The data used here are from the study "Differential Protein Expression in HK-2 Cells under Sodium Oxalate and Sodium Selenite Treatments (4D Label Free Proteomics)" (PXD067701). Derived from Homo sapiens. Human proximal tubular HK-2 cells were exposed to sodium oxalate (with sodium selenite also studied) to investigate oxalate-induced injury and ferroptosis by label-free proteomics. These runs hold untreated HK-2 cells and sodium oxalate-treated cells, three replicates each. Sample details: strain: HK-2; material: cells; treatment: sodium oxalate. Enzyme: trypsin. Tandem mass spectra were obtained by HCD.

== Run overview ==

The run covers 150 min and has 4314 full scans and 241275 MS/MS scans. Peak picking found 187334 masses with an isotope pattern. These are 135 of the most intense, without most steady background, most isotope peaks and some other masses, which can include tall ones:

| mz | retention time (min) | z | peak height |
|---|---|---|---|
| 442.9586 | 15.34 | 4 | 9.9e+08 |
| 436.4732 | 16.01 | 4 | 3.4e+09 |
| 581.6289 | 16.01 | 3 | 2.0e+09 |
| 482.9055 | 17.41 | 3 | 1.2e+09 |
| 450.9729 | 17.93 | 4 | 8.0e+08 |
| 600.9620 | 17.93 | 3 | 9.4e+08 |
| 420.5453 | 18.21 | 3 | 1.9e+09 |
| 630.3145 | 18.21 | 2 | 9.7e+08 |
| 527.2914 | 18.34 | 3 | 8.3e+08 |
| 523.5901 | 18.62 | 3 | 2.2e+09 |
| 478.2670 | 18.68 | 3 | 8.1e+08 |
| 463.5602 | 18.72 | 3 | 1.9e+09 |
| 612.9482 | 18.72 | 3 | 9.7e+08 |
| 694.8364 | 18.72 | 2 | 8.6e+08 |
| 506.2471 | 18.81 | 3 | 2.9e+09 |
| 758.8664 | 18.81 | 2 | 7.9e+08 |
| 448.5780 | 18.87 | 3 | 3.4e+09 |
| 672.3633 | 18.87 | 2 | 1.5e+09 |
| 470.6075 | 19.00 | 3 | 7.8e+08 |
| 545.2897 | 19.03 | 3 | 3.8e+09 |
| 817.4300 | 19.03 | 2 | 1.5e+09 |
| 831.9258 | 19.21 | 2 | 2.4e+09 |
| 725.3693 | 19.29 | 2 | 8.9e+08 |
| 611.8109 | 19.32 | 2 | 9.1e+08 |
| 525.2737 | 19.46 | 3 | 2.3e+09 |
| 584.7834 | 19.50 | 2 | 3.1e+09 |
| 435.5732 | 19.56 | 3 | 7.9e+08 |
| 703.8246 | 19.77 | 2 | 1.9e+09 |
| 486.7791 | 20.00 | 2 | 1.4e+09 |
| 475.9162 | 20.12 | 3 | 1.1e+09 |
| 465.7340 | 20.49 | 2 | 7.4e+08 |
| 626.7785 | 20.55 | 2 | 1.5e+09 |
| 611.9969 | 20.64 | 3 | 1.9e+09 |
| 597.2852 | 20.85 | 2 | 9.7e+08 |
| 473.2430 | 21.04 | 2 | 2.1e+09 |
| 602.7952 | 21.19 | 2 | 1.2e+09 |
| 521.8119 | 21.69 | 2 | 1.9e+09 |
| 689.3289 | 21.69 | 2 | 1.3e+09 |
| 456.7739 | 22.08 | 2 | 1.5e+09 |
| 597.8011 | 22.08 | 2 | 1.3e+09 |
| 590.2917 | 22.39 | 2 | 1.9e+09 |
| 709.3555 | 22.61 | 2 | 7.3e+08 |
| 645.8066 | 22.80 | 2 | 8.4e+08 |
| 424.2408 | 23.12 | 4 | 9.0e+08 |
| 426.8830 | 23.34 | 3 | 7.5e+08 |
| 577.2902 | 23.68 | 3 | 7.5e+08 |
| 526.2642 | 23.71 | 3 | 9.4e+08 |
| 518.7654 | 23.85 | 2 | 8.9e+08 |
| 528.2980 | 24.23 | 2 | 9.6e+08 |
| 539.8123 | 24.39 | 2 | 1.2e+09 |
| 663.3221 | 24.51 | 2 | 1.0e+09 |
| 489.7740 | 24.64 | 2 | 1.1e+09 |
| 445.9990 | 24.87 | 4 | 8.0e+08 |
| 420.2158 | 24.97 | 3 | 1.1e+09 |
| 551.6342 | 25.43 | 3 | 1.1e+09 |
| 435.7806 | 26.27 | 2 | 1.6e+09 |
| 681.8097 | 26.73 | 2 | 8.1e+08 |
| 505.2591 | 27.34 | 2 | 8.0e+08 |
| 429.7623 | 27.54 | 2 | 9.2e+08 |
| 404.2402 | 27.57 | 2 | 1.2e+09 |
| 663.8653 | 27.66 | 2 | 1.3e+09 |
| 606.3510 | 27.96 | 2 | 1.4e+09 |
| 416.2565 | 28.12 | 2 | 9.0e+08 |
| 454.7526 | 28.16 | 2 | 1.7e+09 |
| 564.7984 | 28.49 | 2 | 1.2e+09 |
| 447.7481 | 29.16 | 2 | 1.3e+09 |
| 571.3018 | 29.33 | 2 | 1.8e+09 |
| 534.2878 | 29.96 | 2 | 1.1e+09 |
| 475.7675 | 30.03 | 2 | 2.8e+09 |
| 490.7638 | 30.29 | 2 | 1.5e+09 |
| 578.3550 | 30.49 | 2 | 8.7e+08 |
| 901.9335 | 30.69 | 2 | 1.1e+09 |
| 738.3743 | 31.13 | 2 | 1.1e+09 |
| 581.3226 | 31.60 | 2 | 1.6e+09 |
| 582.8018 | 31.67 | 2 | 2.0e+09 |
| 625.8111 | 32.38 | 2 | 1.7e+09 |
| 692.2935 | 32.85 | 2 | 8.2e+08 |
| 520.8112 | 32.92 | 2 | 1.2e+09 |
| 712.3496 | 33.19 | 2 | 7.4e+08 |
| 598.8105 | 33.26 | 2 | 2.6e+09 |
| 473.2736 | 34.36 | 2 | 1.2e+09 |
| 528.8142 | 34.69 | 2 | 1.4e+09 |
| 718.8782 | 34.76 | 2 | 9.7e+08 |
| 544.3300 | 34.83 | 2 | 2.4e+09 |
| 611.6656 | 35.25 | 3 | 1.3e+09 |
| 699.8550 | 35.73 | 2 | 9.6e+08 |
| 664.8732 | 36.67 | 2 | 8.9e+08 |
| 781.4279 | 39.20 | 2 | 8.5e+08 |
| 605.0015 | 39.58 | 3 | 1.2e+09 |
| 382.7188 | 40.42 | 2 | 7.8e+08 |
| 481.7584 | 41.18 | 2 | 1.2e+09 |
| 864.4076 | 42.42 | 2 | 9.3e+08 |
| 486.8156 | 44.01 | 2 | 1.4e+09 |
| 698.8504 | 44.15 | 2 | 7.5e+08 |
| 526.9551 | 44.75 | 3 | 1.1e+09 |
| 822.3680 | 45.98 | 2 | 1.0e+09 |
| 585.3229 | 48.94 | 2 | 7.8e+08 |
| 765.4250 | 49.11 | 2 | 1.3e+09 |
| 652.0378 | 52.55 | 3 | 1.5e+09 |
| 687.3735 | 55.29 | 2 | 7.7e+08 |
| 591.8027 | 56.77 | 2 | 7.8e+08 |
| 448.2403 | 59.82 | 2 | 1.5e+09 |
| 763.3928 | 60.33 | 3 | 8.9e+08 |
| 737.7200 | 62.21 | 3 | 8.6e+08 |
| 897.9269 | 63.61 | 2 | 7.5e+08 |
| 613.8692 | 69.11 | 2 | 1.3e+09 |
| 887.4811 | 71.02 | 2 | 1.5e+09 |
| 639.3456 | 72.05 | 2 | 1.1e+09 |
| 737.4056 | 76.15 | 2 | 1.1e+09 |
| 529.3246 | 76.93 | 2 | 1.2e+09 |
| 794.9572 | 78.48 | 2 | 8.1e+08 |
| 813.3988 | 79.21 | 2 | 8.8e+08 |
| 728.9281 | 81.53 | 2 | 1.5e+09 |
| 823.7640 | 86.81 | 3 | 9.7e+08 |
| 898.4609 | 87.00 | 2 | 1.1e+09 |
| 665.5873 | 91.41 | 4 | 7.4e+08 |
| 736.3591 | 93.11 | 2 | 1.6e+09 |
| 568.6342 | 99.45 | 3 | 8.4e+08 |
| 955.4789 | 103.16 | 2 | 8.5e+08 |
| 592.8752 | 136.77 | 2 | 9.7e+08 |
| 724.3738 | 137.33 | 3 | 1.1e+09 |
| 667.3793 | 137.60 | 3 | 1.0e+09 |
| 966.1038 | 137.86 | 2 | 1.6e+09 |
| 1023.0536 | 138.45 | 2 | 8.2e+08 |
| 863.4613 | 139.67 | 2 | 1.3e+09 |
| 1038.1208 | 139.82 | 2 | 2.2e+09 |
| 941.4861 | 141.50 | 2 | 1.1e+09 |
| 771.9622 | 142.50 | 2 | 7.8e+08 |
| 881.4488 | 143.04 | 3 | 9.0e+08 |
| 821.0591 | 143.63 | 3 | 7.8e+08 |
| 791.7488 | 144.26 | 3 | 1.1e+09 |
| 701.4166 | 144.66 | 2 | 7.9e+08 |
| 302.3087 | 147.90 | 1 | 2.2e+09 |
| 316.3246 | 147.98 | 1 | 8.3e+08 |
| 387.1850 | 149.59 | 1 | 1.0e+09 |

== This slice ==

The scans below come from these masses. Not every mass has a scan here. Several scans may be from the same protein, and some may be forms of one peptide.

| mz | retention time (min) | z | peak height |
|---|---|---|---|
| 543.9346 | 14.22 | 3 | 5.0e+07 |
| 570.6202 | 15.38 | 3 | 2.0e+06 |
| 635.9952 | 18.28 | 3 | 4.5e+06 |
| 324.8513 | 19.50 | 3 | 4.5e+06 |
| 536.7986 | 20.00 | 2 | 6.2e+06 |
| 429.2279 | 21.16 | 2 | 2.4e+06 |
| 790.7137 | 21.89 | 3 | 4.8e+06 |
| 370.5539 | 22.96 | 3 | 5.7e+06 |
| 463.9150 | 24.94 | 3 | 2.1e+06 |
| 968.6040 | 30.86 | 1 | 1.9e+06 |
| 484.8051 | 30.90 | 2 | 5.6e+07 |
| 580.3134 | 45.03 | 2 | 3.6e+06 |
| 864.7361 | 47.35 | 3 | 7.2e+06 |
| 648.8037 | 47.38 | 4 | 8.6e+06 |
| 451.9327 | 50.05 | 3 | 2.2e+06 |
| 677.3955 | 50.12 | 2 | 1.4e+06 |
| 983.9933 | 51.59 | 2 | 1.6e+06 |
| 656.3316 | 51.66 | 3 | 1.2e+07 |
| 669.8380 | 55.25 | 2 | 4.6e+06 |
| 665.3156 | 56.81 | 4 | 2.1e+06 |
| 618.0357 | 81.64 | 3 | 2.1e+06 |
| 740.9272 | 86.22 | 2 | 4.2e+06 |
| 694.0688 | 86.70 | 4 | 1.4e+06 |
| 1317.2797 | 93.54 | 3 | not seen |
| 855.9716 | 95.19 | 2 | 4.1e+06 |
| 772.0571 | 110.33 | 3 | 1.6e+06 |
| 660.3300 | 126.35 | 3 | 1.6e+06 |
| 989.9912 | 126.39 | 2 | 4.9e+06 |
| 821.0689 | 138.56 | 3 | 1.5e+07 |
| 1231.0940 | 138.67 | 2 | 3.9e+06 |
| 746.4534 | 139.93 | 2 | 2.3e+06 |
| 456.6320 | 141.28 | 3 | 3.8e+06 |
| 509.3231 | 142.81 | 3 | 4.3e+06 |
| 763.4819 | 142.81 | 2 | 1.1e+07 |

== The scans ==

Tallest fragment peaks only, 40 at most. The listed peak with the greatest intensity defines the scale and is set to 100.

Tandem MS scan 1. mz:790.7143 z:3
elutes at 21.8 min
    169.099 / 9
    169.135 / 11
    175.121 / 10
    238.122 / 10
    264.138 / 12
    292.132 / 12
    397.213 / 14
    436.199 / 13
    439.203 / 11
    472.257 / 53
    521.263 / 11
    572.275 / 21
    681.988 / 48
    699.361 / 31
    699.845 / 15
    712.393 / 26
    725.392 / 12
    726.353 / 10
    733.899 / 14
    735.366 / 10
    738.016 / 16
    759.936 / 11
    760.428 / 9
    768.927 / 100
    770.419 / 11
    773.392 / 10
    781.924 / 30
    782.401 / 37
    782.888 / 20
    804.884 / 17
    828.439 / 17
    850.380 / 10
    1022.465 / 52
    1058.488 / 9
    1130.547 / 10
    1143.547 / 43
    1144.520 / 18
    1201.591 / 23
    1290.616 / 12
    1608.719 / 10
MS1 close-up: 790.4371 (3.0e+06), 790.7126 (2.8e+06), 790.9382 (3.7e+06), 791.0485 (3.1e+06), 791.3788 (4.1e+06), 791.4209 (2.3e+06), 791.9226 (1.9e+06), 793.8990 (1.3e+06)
Peak assignments: {"175.121": "y1", "735.366": "y6", "850.380": "y7", "804.884": "y15++", "1022.465": "y20++", "738.016": "y22+++", "472.257": "y4-H2O", "238.122": "b3-H2O"}
Sequence: ASPAPGSGHPEGPGAHLDMNSLDR, probability 0.60
From: Mitochondrial import receptor subunit TOM70 (TOMM70, O94826), if the peptide is right

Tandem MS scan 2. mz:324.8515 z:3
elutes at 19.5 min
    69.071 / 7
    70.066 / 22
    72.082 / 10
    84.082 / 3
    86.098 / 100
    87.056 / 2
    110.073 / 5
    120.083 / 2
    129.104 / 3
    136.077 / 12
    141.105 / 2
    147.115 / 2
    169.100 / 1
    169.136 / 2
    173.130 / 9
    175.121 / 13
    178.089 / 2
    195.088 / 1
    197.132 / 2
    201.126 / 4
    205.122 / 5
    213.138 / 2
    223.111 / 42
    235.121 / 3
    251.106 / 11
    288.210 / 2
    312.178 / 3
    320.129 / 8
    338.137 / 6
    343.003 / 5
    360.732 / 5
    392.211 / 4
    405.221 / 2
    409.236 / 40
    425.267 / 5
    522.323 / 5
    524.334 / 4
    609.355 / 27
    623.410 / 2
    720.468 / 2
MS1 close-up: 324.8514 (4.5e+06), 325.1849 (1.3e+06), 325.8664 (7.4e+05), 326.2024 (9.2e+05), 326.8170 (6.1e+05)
Peak assignments: {"175.121": "y1", "312.178": "y2", "409.236": "y3", "205.122": "y3++", "522.323": "y4", "609.355": "y5", "201.126": "b2", "392.211": "y3-NH3", "173.130": "a2", "223.111": "int. SY-CO", "235.121": "int. PH", "251.106": "int. SY", "320.129": "int. SYS-H2O", "338.137": "int. SYS", "70.066": "immonium P", "86.098": "immonium L/I", "110.073": "immonium H", "136.077": "immonium Y"}
Sequence: ISYSIPHR, probability 0.99
From: Small ribosomal subunit protein mS22 (MRPS22, P82650)

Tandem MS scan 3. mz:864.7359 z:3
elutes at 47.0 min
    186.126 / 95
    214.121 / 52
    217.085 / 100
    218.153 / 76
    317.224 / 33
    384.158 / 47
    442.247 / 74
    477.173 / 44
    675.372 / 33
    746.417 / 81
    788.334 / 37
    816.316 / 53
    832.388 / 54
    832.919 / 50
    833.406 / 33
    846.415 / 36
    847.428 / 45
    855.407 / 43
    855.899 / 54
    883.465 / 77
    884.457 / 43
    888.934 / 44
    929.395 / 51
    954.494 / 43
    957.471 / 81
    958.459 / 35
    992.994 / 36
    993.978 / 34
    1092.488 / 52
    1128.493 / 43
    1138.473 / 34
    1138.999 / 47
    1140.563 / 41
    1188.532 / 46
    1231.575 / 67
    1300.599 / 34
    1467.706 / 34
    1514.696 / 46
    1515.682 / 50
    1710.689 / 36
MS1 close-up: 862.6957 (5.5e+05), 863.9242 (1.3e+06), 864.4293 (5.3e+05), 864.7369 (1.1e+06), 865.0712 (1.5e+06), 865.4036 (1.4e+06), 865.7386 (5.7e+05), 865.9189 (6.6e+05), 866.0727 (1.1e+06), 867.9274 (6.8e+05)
Peak assignments: {"218.153": "y2", "317.224": "y3", "675.372": "y6", "746.417": "y7", "883.465": "y8", "442.247": "y8++", "954.494": "y9", "1140.563": "y11", "1300.599": "y12", "832.388": "y15++", "888.934": "y16++", "957.471": "y17++", "992.994": "y18++", "1188.532": "y21++", "217.085": "b2", "477.173": "b4", "816.316": "b7", "929.395": "b8", "1138.473": "b20++"}
Sequence: SEMEMAHLYSLC[Carbamidomethyl]DAAHAQTEVAK, probability 0.99
From: Mitochondrial import receptor subunit TOM70 (TOMM70, O94826)

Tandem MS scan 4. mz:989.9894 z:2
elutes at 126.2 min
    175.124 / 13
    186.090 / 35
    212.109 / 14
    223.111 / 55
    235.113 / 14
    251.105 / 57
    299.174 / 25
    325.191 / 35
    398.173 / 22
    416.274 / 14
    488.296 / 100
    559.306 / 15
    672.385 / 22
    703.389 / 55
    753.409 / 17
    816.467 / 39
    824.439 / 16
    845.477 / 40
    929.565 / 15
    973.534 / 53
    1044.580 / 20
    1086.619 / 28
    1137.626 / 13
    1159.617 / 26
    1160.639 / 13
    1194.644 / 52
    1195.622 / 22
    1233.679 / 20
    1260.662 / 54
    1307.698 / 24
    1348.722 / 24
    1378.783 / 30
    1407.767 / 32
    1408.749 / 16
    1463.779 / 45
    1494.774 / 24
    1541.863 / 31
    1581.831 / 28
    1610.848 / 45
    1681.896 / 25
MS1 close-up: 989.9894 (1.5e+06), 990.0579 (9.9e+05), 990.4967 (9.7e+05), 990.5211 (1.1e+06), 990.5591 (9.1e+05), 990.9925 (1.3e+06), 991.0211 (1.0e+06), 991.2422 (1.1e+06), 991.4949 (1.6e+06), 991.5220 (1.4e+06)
Peak assignments: {"488.296": "y4", "703.389": "y6", "816.467": "y7", "929.565": "y8", "1044.580": "y9", "1159.617": "y10", "1260.662": "y11", "1494.774": "y13", "1581.831": "y14", "251.105": "b2", "398.173": "b3", "223.111": "a2"}
Sequence: SYFSSFTDDIISQPMLK, probability 0.99
From: Mitochondrial import receptor subunit TOM70 (TOMM70, O94826)
Probable co-eluting peptide: GQIAFDDFIQGC[Carbamidomethyl]IVLQR (2+, m/z 990.52): b2 186.090, b3 299.174, y7 845.477, y8 973.534, y9 1086.619, y11 1348.722

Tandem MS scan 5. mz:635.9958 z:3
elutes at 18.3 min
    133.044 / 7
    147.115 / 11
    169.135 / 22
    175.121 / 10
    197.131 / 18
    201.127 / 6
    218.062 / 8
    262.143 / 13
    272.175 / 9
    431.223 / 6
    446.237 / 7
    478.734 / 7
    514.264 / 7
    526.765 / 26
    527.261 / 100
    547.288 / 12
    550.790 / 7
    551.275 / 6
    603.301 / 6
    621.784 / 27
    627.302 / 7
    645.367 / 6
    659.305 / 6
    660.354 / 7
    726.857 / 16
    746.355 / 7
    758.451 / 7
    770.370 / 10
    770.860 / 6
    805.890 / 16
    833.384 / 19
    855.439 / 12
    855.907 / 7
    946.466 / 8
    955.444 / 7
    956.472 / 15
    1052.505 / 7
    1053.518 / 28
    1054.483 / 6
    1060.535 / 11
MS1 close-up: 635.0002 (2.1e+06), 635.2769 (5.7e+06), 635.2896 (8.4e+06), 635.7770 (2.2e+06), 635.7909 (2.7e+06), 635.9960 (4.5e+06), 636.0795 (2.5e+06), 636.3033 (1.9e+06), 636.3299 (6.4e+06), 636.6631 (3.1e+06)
Peak assignments: {"175.121": "y1", "746.355": "y8", "833.384": "y9", "946.466": "y10", "726.857": "y15++", "770.370": "y16++", "805.890": "y17++", "197.131": "b2", "169.135": "a2"}
Sequence: VPVASPSAHNISSSGGAPDR, probability 0.90
From: Serine/threonine-protein kinase MARK2 (MARK2, Q7KZI7)

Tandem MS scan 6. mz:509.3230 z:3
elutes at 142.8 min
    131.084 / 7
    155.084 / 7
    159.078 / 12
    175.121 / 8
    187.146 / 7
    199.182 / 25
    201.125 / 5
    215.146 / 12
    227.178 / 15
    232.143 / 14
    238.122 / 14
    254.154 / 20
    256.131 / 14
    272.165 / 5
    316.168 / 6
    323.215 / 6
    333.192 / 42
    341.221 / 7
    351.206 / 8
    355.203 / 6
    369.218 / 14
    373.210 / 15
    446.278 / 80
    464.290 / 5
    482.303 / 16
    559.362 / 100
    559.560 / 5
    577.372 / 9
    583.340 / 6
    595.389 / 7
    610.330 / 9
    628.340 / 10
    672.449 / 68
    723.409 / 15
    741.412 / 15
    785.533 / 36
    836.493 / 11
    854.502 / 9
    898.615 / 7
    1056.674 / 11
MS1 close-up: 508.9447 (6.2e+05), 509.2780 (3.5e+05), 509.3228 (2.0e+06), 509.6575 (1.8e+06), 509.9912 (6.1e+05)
Peak assignments: {"175.121": "y1", "232.143": "y2", "333.192": "y3", "446.278": "y4", "559.362": "y5", "672.449": "y6", "785.533": "y7", "898.615": "y8", "1056.674": "y10", "577.372": "y11++", "159.078": "b2", "272.165": "b3", "373.210": "b4", "628.340": "b7", "741.412": "b8", "854.502": "b9", "316.168": "y3-NH3", "254.154": "b3-H2O", "355.203": "b4-H2O", "610.330": "b7-H2O", "723.409": "b8-H2O", "836.493": "b9-H2O", "131.084": "a2", "155.084": "int. PG", "199.182": "int. IL-CO", "201.125": "int. SI", "227.178": "int. IL", "238.122": "int. TPG-H2O", "256.131": "int. TPG", "369.218": "int. ITPG", "482.303": "int. PGTIL", "595.389": "int. PGTILI"}
Sequence: ASITPGTILIILTGR, probability 0.99
From: Large ribosomal subunit protein eL6 (RPL6, Q02878)

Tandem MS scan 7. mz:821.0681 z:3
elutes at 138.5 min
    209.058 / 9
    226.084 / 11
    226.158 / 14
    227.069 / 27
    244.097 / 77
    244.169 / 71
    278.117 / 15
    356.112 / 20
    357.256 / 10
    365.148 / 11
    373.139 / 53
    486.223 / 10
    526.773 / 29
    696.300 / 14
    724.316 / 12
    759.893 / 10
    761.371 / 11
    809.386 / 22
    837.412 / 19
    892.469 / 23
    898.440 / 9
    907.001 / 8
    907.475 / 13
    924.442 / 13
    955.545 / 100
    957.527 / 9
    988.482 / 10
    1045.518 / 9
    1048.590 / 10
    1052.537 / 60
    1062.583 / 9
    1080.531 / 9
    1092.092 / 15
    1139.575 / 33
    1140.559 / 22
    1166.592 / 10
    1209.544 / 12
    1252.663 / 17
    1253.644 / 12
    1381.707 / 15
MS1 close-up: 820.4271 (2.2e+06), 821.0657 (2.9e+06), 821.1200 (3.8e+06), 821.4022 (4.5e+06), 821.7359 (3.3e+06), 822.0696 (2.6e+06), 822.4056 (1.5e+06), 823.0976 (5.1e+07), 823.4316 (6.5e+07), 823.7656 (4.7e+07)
Peak assignments: {"244.169": "y2", "357.256": "y3", "1052.537": "y9", "526.773": "y9++", "1139.575": "y10", "1252.663": "y11", "1381.707": "y12", "759.893": "y13++", "988.482": "y16++", "244.097": "b2", "373.139": "b3", "486.223": "b4", "1209.544": "b9", "226.158": "y2-H2O", "898.440": "y15-NH3++", "226.084": "b2-H2O", "227.069": "b2-NH3", "356.112": "b3-NH3"}
Sequence: DQELYFFHELSPGSC[Carbamidomethyl]FFLPK, probability 0.99
From: Threonine--tRNA ligase 1, cytoplasmic (TARS1, P26639)

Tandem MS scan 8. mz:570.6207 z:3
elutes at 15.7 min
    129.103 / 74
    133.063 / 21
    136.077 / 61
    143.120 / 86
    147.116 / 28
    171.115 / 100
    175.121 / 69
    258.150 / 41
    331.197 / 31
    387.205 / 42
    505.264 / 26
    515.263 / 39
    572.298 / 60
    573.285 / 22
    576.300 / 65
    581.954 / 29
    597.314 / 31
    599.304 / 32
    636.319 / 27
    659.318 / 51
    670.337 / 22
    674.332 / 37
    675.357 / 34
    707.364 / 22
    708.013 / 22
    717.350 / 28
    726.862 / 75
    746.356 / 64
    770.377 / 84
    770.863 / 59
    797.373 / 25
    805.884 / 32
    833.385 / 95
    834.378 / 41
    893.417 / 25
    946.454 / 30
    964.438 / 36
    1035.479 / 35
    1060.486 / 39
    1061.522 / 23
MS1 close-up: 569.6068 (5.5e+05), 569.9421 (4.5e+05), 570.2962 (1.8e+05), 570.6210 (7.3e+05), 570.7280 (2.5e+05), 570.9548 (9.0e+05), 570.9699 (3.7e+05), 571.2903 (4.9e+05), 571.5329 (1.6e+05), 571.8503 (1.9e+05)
Against scan 5, the neutral mass is about 196.13 Da lighter. Recurring here: scan 5's y1, y8, y9, y10, y15++, y16++ and y17++.
Peak assignments: {"175.121": "y1", "387.205": "y3", "515.263": "y5", "659.318": "y7", "746.356": "y8", "833.385": "y9", "946.454": "y10", "726.862": "y15++", "770.377": "y16++", "805.884": "y17++", "171.115": "b2", "258.150": "b3", "797.373": "y17-NH3++", "143.120": "a2"}
Sequence: VASPSAHNISSSGGAPDR, probability 0.99
From: Serine/threonine-protein kinase MARK2 (MARK2, Q7KZI7)

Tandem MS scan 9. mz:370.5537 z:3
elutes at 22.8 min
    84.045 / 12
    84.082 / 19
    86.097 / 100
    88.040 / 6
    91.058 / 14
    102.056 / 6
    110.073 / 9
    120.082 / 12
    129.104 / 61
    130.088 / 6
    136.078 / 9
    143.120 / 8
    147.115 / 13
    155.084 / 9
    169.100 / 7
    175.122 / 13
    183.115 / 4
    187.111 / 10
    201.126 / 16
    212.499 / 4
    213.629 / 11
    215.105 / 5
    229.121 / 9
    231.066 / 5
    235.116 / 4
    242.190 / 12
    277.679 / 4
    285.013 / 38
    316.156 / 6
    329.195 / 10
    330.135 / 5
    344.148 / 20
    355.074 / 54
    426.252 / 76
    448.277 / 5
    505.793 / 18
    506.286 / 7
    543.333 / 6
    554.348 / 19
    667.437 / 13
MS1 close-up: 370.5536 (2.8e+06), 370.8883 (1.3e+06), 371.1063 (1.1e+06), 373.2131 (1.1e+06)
Peak assignments: {"175.122": "y1", "329.195": "y3", "426.252": "y4", "213.629": "y4++", "554.348": "y5", "277.679": "y5++", "667.437": "y6", "448.277": "y8++", "505.793": "y9++", "215.105": "b2", "330.135": "b3", "187.111": "a2", "155.084": "int. PG", "201.126": "int. DI-CO", "229.121": "int. DI", "231.066": "int. DD", "242.190": "int. LK", "344.148": "int. DDI", "84.082": "immonium K-NH3", "86.097": "immonium L/I", "88.040": "immonium D"}
Sequence: VDDILKPPGR, probability 0.99
From: YLP motif-containing protein 1 (YLPM1, P49750)

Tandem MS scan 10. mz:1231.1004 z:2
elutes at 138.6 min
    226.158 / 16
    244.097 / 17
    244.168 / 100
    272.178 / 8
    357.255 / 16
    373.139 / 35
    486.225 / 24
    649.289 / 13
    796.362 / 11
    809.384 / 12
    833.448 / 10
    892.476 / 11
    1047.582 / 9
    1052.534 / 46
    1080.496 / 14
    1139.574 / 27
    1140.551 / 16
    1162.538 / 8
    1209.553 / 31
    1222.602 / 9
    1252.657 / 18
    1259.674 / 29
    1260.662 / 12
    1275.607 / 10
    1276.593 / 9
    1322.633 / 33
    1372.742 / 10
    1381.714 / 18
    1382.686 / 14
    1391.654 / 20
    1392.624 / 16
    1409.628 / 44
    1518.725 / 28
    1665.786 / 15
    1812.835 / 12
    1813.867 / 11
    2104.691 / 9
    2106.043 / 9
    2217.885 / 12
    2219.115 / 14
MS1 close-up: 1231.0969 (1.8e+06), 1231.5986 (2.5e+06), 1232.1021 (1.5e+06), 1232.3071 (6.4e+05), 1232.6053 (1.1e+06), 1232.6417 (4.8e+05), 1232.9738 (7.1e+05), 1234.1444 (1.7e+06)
Same neutral mass as scan 7, at another charge and at about the same time. Recurring here: that scan's b4, b9, y2, y3, y9, y10, y11 and y12.
Peak assignments: {"244.168": "y2", "357.255": "y3", "1052.534": "y9", "1139.574": "y10", "1252.657": "y11", "1381.714": "y12", "244.097": "b2", "373.139": "b3", "486.225": "b4", "649.289": "b5", "796.362": "b6", "1080.496": "b8", "1209.553": "b9", "1322.633": "b10", "226.158": "y2-H2O", "1391.654": "b11-H2O", "1392.624": "b11-NH3"}
Sequence: DQELYFFHELSPGSC[Carbamidomethyl]FFLPK, probability 0.99
From: Threonine--tRNA ligase 1, cytoplasmic (TARS1, P26639)

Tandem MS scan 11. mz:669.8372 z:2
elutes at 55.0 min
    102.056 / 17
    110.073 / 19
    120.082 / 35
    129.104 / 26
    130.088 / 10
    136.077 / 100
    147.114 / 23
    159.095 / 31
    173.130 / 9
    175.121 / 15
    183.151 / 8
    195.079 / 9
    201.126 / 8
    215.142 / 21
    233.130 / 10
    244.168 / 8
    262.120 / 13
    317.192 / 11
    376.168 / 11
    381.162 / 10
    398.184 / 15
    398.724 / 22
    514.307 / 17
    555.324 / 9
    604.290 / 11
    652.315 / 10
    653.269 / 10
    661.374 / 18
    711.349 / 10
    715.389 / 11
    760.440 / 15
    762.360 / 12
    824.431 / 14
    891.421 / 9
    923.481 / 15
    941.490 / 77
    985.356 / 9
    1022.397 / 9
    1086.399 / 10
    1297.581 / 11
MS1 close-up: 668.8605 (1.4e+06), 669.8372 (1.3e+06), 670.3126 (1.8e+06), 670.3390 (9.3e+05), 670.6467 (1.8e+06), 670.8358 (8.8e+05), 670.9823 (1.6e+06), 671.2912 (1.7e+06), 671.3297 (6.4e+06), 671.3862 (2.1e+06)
Peak assignments: no ion series assigned
Sequence: not identified

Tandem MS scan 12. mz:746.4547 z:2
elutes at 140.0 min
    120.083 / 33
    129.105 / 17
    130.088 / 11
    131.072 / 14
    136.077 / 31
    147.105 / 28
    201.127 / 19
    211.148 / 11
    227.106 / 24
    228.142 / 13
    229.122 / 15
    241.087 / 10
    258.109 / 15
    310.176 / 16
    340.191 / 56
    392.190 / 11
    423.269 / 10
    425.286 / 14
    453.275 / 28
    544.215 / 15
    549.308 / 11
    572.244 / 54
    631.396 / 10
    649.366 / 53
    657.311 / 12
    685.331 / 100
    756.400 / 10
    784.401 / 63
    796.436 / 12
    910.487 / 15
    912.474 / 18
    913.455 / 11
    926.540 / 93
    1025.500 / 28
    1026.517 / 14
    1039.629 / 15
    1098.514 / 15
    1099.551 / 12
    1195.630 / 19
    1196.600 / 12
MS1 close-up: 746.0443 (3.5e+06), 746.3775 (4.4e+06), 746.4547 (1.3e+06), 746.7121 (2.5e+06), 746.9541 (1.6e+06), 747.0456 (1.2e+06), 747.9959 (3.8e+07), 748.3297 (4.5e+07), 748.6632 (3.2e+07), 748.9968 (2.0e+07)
Peak assignments: {"926.540": "y8", "1039.629": "y9", "211.148": "b2", "340.191": "b3", "453.275": "b4"}
Sequence: LPEIIPILEEGLR, probability 0.65
From: Stalled ribosome sensor GCN1 (GCN1, Q92616), if the peptide is right

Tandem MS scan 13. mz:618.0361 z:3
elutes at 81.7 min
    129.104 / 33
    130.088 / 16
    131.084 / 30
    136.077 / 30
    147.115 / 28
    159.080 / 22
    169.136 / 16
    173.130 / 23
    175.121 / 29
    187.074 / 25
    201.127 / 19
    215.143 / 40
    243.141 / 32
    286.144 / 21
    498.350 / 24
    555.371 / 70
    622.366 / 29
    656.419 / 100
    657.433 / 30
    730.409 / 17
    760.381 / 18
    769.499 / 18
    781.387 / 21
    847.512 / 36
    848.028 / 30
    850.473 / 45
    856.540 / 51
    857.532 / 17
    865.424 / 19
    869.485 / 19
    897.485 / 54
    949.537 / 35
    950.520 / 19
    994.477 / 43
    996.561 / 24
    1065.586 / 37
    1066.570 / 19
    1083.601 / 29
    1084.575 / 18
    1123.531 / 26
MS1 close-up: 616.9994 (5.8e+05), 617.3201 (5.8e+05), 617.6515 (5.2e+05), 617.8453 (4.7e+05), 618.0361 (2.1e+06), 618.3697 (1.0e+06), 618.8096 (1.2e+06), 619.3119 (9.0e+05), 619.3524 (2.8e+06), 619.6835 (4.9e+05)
Peak assignments: {"175.121": "y1", "498.350": "y4", "555.371": "y5", "656.419": "y6", "769.499": "y7", "856.540": "y8", "847.512": "y16++", "159.080": "b2", "897.485": "b9", "996.561": "b10", "1083.601": "b11", "781.387": "b8-NH3", "1065.586": "b11-H2O", "1066.570": "b11-NH3", "131.084": "a2", "173.130": "int. SI-CO", "187.074": "int. AD", "201.127": "int. SI", "215.143": "int. IT"}
Sequence: SADALRPSVVSITGPLIR, probability 0.90
From: Stalled ribosome sensor GCN1 (GCN1, Q92616)

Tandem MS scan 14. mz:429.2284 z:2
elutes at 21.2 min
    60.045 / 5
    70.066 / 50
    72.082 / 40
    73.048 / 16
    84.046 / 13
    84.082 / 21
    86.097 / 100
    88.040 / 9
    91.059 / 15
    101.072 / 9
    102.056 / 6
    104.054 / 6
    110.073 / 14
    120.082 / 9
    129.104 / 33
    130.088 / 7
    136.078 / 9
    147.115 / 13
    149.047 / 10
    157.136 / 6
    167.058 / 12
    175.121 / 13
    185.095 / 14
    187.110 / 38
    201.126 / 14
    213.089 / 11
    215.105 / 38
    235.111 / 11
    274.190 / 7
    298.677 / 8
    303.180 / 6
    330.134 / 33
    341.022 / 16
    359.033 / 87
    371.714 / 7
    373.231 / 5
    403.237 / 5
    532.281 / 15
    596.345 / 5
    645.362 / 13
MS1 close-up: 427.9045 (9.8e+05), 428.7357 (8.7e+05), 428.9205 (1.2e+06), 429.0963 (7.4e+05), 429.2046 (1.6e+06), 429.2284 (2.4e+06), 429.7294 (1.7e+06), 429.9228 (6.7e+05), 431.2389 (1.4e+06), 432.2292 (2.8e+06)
Peak assignments: {"175.121": "y1", "274.190": "y2", "403.237": "y3", "532.281": "y4", "645.362": "y5", "371.714": "y6++", "213.089": "b2", "88.040": "a1", "185.095": "a2", "70.066": "immonium P", "72.082": "immonium V", "84.046": "immonium E-H2O", "86.097": "immonium L/I", "102.056": "immonium E"}
Sequence: DPLEEVR, probability 0.90
From: Stalled ribosome sensor GCN1 (GCN1, Q92616)

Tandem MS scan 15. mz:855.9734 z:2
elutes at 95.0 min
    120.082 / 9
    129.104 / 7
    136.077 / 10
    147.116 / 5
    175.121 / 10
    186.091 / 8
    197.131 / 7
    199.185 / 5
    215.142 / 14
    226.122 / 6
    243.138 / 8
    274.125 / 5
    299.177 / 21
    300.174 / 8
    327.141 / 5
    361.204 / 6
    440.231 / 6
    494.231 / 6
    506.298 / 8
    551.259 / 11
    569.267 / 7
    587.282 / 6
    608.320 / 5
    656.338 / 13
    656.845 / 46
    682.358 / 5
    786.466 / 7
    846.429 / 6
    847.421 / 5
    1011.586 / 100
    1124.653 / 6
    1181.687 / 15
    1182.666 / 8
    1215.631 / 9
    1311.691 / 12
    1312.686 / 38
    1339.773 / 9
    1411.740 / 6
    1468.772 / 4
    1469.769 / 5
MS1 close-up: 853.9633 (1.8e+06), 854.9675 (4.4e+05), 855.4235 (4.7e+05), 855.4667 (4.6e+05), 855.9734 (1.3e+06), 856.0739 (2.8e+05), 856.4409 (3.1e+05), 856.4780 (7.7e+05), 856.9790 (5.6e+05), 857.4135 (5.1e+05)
Peak assignments: {"175.121": "y1", "361.204": "y2", "786.466": "y6", "1011.586": "y8", "506.298": "y8++", "1124.653": "y9", "1181.687": "y10", "1339.773": "y12", "1468.772": "y13", "243.138": "b2", "587.282": "b6", "569.267": "b6-H2O", "682.358": "b7-H2O", "215.142": "a2", "226.122": "int. PQ", "300.174": "int. LW", "1469.769": "y13 M+1"}
Sequence: EIEGTGLPQAQLLWR, probability 0.99
From: Protein Niban 2 (NIBAN2, Q96TA1)

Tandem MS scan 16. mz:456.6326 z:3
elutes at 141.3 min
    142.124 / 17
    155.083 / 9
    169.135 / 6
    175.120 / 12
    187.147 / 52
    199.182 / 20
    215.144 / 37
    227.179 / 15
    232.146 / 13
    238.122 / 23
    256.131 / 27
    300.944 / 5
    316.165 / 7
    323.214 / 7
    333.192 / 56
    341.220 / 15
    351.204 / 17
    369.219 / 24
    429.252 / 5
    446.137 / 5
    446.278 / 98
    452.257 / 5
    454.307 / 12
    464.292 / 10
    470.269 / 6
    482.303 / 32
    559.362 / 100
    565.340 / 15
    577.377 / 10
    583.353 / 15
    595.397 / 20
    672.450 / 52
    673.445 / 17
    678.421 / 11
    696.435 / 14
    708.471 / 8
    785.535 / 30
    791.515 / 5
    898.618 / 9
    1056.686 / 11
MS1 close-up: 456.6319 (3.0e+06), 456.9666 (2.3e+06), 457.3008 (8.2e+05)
Relative to scan 6, this peptide measures about 158.07 Da lighter. Recurring here: scan 6's y3, y4, y5, y6, y7, y8, y10 and y11++. Shifted by that mass: that scan's b4 to 215.144 (b2 here), b7 to 470.269 (b5 here), b8 to 583.353 (b6 here), b9 to 696.435 (b7 here).
Peak assignments: {"175.120": "y1", "232.146": "y2", "333.192": "y3", "446.278": "y4", "559.362": "y5", "672.450": "y6", "785.535": "y7", "898.618": "y8", "1056.686": "y10", "577.377": "y11++", "215.144": "b2", "369.219": "b4", "470.269": "b5", "583.353": "b6", "696.435": "b7", "316.165": "y3-NH3", "429.252": "y4-NH3", "351.204": "b4-H2O", "452.257": "b5-H2O", "565.340": "b6-H2O", "678.421": "b7-H2O", "791.515": "b8-H2O", "187.147": "a2", "341.220": "a4", "155.083": "int. PG", "199.182": "int. IL-CO", "227.179": "int. IL", "238.122": "int. TPG-H2O", "256.131": "int. TPG", "482.303": "int. PGTIL"}
Sequence: ITPGTILIILTGR, probability 0.99
From: Large ribosomal subunit protein eL6 (RPL6, Q02878)

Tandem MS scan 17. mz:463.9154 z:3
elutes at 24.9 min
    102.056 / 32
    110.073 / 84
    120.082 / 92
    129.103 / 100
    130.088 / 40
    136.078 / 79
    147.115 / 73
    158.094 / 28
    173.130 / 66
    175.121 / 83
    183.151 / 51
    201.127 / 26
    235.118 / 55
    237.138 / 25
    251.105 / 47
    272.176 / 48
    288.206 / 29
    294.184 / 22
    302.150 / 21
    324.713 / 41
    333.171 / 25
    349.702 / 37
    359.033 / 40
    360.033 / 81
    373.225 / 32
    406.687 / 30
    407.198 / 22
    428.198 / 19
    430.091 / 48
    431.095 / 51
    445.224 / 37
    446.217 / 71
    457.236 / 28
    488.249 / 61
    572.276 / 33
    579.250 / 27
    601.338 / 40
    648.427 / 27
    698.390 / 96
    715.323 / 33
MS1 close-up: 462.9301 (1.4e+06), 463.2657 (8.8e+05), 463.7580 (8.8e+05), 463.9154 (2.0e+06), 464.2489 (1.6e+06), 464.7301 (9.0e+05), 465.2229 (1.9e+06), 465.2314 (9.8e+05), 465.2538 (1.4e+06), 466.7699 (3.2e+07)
Peak assignments: {"175.121": "y1", "272.176": "y2", "373.225": "y3", "488.249": "y4", "601.338": "y5", "698.390": "y6", "349.702": "y6++", "579.250": "b5", "158.094": "y1-NH3", "110.073": "immonium H"}
Sequence: DPHQTLPLDTPR, probability 0.99
From: Pleckstrin homology domain-containing family A member 6 (PLEKHA6, Q9Y2H5)

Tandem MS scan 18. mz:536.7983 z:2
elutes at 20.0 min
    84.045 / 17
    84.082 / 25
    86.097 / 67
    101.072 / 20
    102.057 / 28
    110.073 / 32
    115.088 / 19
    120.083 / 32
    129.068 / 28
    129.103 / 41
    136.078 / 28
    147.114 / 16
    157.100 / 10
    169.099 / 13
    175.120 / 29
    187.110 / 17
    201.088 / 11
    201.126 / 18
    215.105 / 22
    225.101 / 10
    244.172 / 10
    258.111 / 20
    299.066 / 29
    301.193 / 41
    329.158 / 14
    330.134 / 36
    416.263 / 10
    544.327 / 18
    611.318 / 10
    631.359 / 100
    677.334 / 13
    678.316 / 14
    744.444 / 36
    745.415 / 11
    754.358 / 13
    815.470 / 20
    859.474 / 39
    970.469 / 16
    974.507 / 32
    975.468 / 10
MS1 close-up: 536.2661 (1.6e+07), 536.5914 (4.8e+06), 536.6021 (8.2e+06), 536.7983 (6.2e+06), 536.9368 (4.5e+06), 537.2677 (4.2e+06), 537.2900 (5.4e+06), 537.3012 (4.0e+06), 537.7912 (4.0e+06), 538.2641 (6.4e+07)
Peak assignments: {"175.120": "y1", "416.263": "y4", "544.327": "y5", "631.359": "y6", "744.444": "y7", "815.470": "y8", "129.068": "b2", "258.111": "b3", "101.072": "a2", "84.045": "immonium E-H2O", "86.097": "immonium L/I", "102.057": "immonium E"}
Sequence: GAEALSQAVAR, probability 0.99
From: Stalled ribosome sensor GCN1 (GCN1, Q92616)

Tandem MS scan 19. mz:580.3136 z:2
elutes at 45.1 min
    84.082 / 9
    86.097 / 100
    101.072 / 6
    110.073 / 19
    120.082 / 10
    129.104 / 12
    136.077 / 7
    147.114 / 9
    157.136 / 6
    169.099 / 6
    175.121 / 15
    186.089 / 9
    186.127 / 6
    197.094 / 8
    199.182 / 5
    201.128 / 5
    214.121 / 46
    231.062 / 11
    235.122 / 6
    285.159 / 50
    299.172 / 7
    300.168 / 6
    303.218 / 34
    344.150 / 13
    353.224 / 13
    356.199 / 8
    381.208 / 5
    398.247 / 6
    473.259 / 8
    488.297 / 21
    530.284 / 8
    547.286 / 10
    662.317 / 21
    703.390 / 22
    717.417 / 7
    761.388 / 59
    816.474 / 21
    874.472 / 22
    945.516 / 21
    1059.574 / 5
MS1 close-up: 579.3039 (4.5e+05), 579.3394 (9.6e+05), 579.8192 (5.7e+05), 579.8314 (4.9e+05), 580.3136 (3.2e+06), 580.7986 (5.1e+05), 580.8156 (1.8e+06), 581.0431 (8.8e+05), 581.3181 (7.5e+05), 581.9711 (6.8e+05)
Against scan 4, the neutral mass is about 819.35 Da lighter. Recurring here: scan 4's y4, y6 and y7.
Peak assignments: {"147.114": "y1", "488.297": "y4", "703.390": "y6", "816.474": "y7", "231.062": "b2", "344.150": "b3", "129.104": "y1-H2O", "300.168": "y5-NH3++", "84.082": "immonium K-NH3", "86.097": "immonium L/I", "101.072": "immonium Q"}
Sequence: DDIISQPMLK, probability 0.99
From: Mitochondrial import receptor subunit TOM70 (TOMM70, O94826)

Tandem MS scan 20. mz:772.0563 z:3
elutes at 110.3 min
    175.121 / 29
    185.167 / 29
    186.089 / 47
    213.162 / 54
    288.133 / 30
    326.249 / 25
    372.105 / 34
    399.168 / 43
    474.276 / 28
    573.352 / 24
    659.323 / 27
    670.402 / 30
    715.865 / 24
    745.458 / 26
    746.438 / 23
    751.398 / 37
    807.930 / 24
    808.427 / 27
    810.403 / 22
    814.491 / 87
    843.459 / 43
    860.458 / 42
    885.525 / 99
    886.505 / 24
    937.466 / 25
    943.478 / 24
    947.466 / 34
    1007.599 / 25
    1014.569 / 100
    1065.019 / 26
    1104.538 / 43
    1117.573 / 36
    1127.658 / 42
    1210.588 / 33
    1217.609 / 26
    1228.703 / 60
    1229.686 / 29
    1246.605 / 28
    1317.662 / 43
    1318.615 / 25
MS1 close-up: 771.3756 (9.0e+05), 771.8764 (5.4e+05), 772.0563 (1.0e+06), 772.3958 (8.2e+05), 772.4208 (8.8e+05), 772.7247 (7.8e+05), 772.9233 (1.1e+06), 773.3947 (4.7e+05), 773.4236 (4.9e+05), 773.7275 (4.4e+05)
Peak assignments: {"175.121": "y1", "810.403": "y7", "947.466": "y8", "1117.573": "y10", "1246.605": "y11", "1317.662": "y12", "659.323": "y12++", "715.865": "y13++", "751.398": "y14++", "807.930": "y15++", "843.459": "y16++", "943.478": "y18++", "1065.019": "y21++", "186.089": "b2", "808.427": "y15++ M+1"}
Sequence: NAGGEEAALALAEGLHC[Carbamidomethyl]GSALFR, probability 0.99
From: Deoxyhypusine hydroxylase (DOHH, Q9BU89)
Probable co-eluting peptide: EWTLEAGALVLADR (2+, m/z 772.42): y4 474.276, y8 814.491, y9 885.525, y10 1014.569, y11 1127.658, y12 1228.703

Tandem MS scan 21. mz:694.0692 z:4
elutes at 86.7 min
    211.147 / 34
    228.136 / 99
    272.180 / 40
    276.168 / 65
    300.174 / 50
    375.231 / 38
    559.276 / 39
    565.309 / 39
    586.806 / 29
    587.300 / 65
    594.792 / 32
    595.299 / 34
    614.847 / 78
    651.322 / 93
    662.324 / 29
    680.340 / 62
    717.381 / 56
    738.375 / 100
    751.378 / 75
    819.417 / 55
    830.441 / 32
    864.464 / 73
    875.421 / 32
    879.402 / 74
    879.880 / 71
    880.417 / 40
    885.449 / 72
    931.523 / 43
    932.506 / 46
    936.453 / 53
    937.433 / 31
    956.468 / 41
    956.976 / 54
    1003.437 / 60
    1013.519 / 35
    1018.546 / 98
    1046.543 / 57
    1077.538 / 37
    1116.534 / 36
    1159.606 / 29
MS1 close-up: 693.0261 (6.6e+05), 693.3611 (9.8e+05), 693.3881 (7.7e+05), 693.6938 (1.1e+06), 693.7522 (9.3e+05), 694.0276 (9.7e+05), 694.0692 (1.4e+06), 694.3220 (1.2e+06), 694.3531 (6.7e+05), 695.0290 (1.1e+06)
Peak assignments: {"375.231": "y3", "738.375": "y6", "885.449": "y7", "300.174": "b2", "879.402": "b14++", "272.180": "a2"}
Sequence: LWMTSGHWQHYSENMFSFEVEK, probability 0.60
From: Threonine--tRNA ligase 1, cytoplasmic (TARS1, P26639), if the peptide is right

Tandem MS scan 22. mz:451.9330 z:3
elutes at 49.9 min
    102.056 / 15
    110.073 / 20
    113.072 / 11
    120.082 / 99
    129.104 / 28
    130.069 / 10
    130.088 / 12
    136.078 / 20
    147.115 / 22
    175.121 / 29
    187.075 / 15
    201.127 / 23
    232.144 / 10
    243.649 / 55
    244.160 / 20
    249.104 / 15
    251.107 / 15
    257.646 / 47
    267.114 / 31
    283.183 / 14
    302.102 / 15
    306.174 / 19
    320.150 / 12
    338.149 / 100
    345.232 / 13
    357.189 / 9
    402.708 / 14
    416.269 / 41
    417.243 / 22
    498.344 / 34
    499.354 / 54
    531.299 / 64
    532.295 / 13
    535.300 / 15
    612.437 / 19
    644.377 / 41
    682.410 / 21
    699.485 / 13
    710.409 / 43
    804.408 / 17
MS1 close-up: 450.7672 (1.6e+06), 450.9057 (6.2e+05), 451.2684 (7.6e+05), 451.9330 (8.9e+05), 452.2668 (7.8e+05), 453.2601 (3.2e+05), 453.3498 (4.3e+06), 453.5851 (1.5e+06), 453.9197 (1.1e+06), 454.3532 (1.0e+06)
Peak assignments: {"175.121": "y1", "232.144": "y2", "345.232": "y3", "416.269": "y4", "531.299": "y5", "644.377": "y6", "257.646": "b4++", "306.174": "b5++", "710.409": "b6", "682.410": "a6", "136.078": "immonium Y"}
Sequence: YRPPPVLDALGR, probability 0.99
From: Stalled ribosome sensor GCN1 (GCN1, Q92616)

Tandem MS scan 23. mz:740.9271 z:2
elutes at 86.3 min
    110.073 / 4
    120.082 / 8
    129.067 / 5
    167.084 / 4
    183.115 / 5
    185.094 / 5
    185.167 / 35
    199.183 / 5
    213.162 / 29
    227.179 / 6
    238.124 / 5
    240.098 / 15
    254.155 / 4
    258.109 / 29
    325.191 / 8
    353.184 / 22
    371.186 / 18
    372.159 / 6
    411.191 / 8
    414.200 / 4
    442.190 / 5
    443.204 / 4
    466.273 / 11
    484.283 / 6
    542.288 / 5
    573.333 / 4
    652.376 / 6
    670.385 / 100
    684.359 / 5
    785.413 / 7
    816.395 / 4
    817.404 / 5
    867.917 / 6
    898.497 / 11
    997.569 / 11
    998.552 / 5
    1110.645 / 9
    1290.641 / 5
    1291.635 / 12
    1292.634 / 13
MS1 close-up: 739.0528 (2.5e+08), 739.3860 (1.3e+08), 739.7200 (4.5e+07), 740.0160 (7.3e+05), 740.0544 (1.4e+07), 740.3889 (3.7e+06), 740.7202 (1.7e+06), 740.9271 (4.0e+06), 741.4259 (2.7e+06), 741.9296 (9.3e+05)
Peak assignments: {"573.333": "y5", "670.385": "y6", "785.413": "y7", "898.497": "y8", "997.569": "y9", "1110.645": "y10", "258.109": "b2", "484.283": "b4", "652.376": "y6-H2O", "240.098": "b2-H2O", "353.184": "b3-H2O", "466.273": "b4-H2O", "185.167": "int. LV-CO", "199.183": "int. IL-CO", "213.162": "int. LV", "227.179": "int. IL", "411.191": "int. DPPT"}
Sequence: EQILVLDPPTDLK, probability 0.99
From: Vesicle-associated membrane protein-associated protein A (VAPA, Q9P0L0)

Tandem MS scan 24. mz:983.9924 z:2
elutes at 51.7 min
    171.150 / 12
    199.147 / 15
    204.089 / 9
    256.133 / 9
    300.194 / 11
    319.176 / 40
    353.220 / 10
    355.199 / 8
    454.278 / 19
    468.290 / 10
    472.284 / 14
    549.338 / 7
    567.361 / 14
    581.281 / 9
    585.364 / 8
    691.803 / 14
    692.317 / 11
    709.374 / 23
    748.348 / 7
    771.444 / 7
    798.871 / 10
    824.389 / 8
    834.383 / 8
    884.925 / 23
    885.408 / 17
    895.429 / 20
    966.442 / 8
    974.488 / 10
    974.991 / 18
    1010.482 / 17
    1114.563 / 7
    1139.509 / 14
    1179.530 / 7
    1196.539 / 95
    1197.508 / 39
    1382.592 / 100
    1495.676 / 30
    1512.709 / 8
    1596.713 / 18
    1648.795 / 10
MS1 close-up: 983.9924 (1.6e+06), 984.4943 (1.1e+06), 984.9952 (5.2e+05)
Peak assignments: {"319.176": "y3", "581.281": "y5", "709.374": "y6", "824.389": "y7", "895.429": "y8", "1139.509": "y10", "1196.539": "y11", "1382.592": "y12", "691.803": "y12++", "1495.676": "y13", "748.348": "y13++", "1596.713": "y14", "798.871": "y14++", "834.383": "y15++", "884.925": "y16++", "199.147": "b2", "300.194": "b3", "472.284": "b5", "585.364": "b6", "771.444": "b7", "1648.795": "b15", "353.220": "b4-H2O", "567.361": "b6-H2O", "171.150": "a2", "974.991": "p-H2O++"}
Sequence: VVTATLWGEDADKFDGSR, probability 0.99
From: Replication protein A 70 kDa DNA-binding subunit (RPA1, P27694)

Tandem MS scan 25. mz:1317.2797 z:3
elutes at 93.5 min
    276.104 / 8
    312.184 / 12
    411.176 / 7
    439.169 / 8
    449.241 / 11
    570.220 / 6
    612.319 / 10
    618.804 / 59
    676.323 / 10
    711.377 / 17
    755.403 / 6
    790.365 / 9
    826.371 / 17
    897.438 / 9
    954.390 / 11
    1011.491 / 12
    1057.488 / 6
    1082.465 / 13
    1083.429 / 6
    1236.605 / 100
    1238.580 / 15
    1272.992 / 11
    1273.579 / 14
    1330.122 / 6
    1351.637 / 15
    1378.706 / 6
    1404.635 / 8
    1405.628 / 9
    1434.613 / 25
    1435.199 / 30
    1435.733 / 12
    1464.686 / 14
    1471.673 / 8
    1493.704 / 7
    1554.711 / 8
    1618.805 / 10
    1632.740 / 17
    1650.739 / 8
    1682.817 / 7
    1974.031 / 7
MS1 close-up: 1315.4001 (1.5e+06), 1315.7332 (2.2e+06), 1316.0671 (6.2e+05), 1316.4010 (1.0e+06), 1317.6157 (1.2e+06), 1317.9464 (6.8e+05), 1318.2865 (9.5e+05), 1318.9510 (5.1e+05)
Peak assignments: {"312.184": "y2", "449.241": "y3", "711.377": "y5", "897.438": "y7", "1011.491": "y8", "1236.605": "y10", "618.804": "y10++", "1351.637": "y11", "676.323": "y11++", "1464.686": "y12", "790.365": "y13++", "1650.739": "y14", "1057.488": "y18++", "276.104": "b3", "439.169": "b4", "570.220": "b5", "954.390": "b8", "1082.465": "b9", "1632.740": "y14-H2O", "411.176": "a4"}
Sequence: GSMYMQQQQPLLSTQDFNMAADIDPQNADVYHHR, probability 0.90
From: Mitochondrial import receptor subunit TOM70 (TOMM70, O94826)

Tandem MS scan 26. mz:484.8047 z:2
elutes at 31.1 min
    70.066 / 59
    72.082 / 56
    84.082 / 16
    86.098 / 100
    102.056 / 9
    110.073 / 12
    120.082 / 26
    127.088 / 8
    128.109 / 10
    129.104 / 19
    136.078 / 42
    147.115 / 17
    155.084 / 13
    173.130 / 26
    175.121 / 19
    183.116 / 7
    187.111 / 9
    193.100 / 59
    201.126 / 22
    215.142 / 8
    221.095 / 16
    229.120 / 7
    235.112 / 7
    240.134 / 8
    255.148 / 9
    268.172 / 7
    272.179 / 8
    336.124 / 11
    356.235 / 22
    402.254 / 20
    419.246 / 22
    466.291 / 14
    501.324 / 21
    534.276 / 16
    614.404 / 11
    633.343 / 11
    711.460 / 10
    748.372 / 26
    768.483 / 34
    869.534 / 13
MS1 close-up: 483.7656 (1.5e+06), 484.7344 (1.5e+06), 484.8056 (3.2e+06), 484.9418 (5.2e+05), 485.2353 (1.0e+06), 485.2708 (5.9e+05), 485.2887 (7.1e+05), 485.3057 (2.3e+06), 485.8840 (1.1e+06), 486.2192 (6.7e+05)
Peak assignments: {"175.121": "y1", "402.254": "y3", "501.324": "y4", "614.404": "y5", "711.460": "y6", "356.235": "y6++", "768.483": "y7", "869.534": "y8", "201.126": "b2", "183.116": "b2-H2O", "240.134": "b3-H2O", "173.130": "a2", "127.088": "int. GP-CO", "155.084": "int. GP", "70.066": "immonium P", "72.082": "immonium V", "86.098": "immonium L/I"}
Sequence: VTGPLVLNR, probability 0.99
From: Large ribosomal subunit protein eL6 (RPL6, Q02878)

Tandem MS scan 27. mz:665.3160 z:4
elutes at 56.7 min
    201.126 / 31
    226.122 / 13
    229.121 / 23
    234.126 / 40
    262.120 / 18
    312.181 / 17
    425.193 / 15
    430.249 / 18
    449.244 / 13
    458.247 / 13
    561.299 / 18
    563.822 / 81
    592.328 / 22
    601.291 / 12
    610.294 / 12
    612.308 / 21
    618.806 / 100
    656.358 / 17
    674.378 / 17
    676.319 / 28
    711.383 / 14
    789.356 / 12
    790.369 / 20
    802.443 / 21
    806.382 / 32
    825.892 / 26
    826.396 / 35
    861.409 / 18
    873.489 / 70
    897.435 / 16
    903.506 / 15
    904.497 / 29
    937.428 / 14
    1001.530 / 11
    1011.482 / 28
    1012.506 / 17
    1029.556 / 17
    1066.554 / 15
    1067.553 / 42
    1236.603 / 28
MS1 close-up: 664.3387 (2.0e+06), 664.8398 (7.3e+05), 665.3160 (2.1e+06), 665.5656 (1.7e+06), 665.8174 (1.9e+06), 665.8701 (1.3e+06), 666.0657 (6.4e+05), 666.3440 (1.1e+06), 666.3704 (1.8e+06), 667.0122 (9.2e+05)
Compared with scan 25, this peptide measures about 1291.58 Da lighter. Recurring here: scan 25's y3, y5, y7, y8, y10, y10++, y11++ and y13++.
Peak assignments: {"312.181": "y2", "449.244": "y3", "612.308": "y4", "711.383": "y5", "826.396": "y6", "897.435": "y7", "1011.482": "y8", "1236.603": "y10", "618.806": "y10++", "676.319": "y11++", "790.369": "y13++", "825.892": "y14++", "861.409": "y15++", "201.126": "b2", "806.382": "b7", "937.428": "b8", "610.294": "y10-NH3++", "789.356": "b7-NH3", "226.122": "int. PQ", "229.121": "int. DI", "234.126": "int. FN-CO", "262.120": "int. FN"}
Sequence: LSTQDFNMAADIDPQNADVYHHR, probability 0.99
From: Mitochondrial import receptor subunit TOM70 (TOMM70, O94826)

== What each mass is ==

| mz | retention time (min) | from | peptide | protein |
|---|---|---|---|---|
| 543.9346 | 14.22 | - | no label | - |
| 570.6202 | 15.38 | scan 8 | VASPSAHNISSSGGAPDR | MARK2 |
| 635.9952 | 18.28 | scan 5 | VPVASPSAHNISSSGGAPDR | MARK2 |
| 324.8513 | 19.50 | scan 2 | ISYSIPHR | MRPS22 |
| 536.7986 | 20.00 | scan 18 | GAEALSQAVAR | GCN1 |
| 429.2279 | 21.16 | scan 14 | DPLEEVR | GCN1 |
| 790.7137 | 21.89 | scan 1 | ASPAPGSGHPEGPGAHLDMNSLDR (uncertain) | TOMM70, if the peptide is right |
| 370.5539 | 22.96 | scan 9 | VDDILKPPGR | YLPM1 |
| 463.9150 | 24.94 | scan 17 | DPHQTLPLDTPR | PLEKHA6 |
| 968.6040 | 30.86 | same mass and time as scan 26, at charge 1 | VTGPLVLNR | RPL6 |
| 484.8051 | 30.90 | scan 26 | VTGPLVLNR | RPL6 |
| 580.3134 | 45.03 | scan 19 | DDIISQPMLK | TOMM70 |
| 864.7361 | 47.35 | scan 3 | SEMEMAHLYSLC[Carbamidomethyl]DAAHAQTEVAK | TOMM70 |
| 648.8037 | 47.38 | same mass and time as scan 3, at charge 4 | SEMEMAHLYSLC[Carbamidomethyl]DAAHAQTEVAK | TOMM70 |
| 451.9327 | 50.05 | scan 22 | YRPPPVLDALGR | GCN1 |
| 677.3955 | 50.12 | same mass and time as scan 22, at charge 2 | YRPPPVLDALGR | GCN1 |
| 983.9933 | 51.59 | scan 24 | VVTATLWGEDADKFDGSR | RPA1 |
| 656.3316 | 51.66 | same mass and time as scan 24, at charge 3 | VVTATLWGEDADKFDGSR | RPA1 |
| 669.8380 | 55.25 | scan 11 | no label | - |
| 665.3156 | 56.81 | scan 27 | LSTQDFNMAADIDPQNADVYHHR | TOMM70 |
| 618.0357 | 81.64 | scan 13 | SADALRPSVVSITGPLIR | GCN1 |
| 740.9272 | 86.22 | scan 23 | EQILVLDPPTDLK | VAPA |
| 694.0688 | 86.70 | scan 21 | LWMTSGHWQHYSENMFSFEVEK (uncertain) | TARS1, if the peptide is right |
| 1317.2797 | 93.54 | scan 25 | GSMYMQQQQPLLSTQDFNMAADIDPQNADVYHHR | TOMM70 |
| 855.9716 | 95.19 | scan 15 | EIEGTGLPQAQLLWR | NIBAN2 |
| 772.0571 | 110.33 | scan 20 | NAGGEEAALALAEGLHC[Carbamidomethyl]GSALFR | DOHH |
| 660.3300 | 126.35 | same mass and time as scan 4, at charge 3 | SYFSSFTDDIISQPMLK | TOMM70 |
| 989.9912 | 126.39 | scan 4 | SYFSSFTDDIISQPMLK | TOMM70 |
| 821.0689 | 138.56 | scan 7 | DQELYFFHELSPGSC[Carbamidomethyl]FFLPK | TARS1 |
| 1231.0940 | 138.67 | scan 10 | DQELYFFHELSPGSC[Carbamidomethyl]FFLPK | TARS1 |
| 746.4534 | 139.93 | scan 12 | LPEIIPILEEGLR (uncertain) | GCN1, if the peptide is right |
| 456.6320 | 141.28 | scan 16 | ITPGTILIILTGR | RPL6 |
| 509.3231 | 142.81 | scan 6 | ASITPGTILIILTGR | RPL6 |
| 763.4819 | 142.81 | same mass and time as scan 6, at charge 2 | ASITPGTILIILTGR | RPL6 |

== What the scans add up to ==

- Scans 3, 4, 19, 25 and 27: 5 peptides of Mitochondrial import receptor subunit TOM70 (TOMM70, O94826). These scans cover residues 259-275, 374-407 and 577-599 of its 608 residues. Scan 1 may belong here too.
- Scans 5 and 8: 2 peptides of Serine/threonine-protein kinase MARK2 (MARK2, Q7KZI7). These scans cover residues 565-584 of its 788 residues.
- Scans 6, 16 and 26: 3 peptides of Large ribosomal subunit protein eL6 (RPL6, Q02878). These scans cover residues 142-156 and 175-183 of its 288 residues.
- Scans 13, 14, 18 and 22: 4 peptides of Stalled ribosome sensor GCN1 (GCN1, Q92616). These scans cover residues 1179-1189, 1210-1221, 2016-2022 and 2295-2312 of its 2671 residues. Scan 12 may belong here too.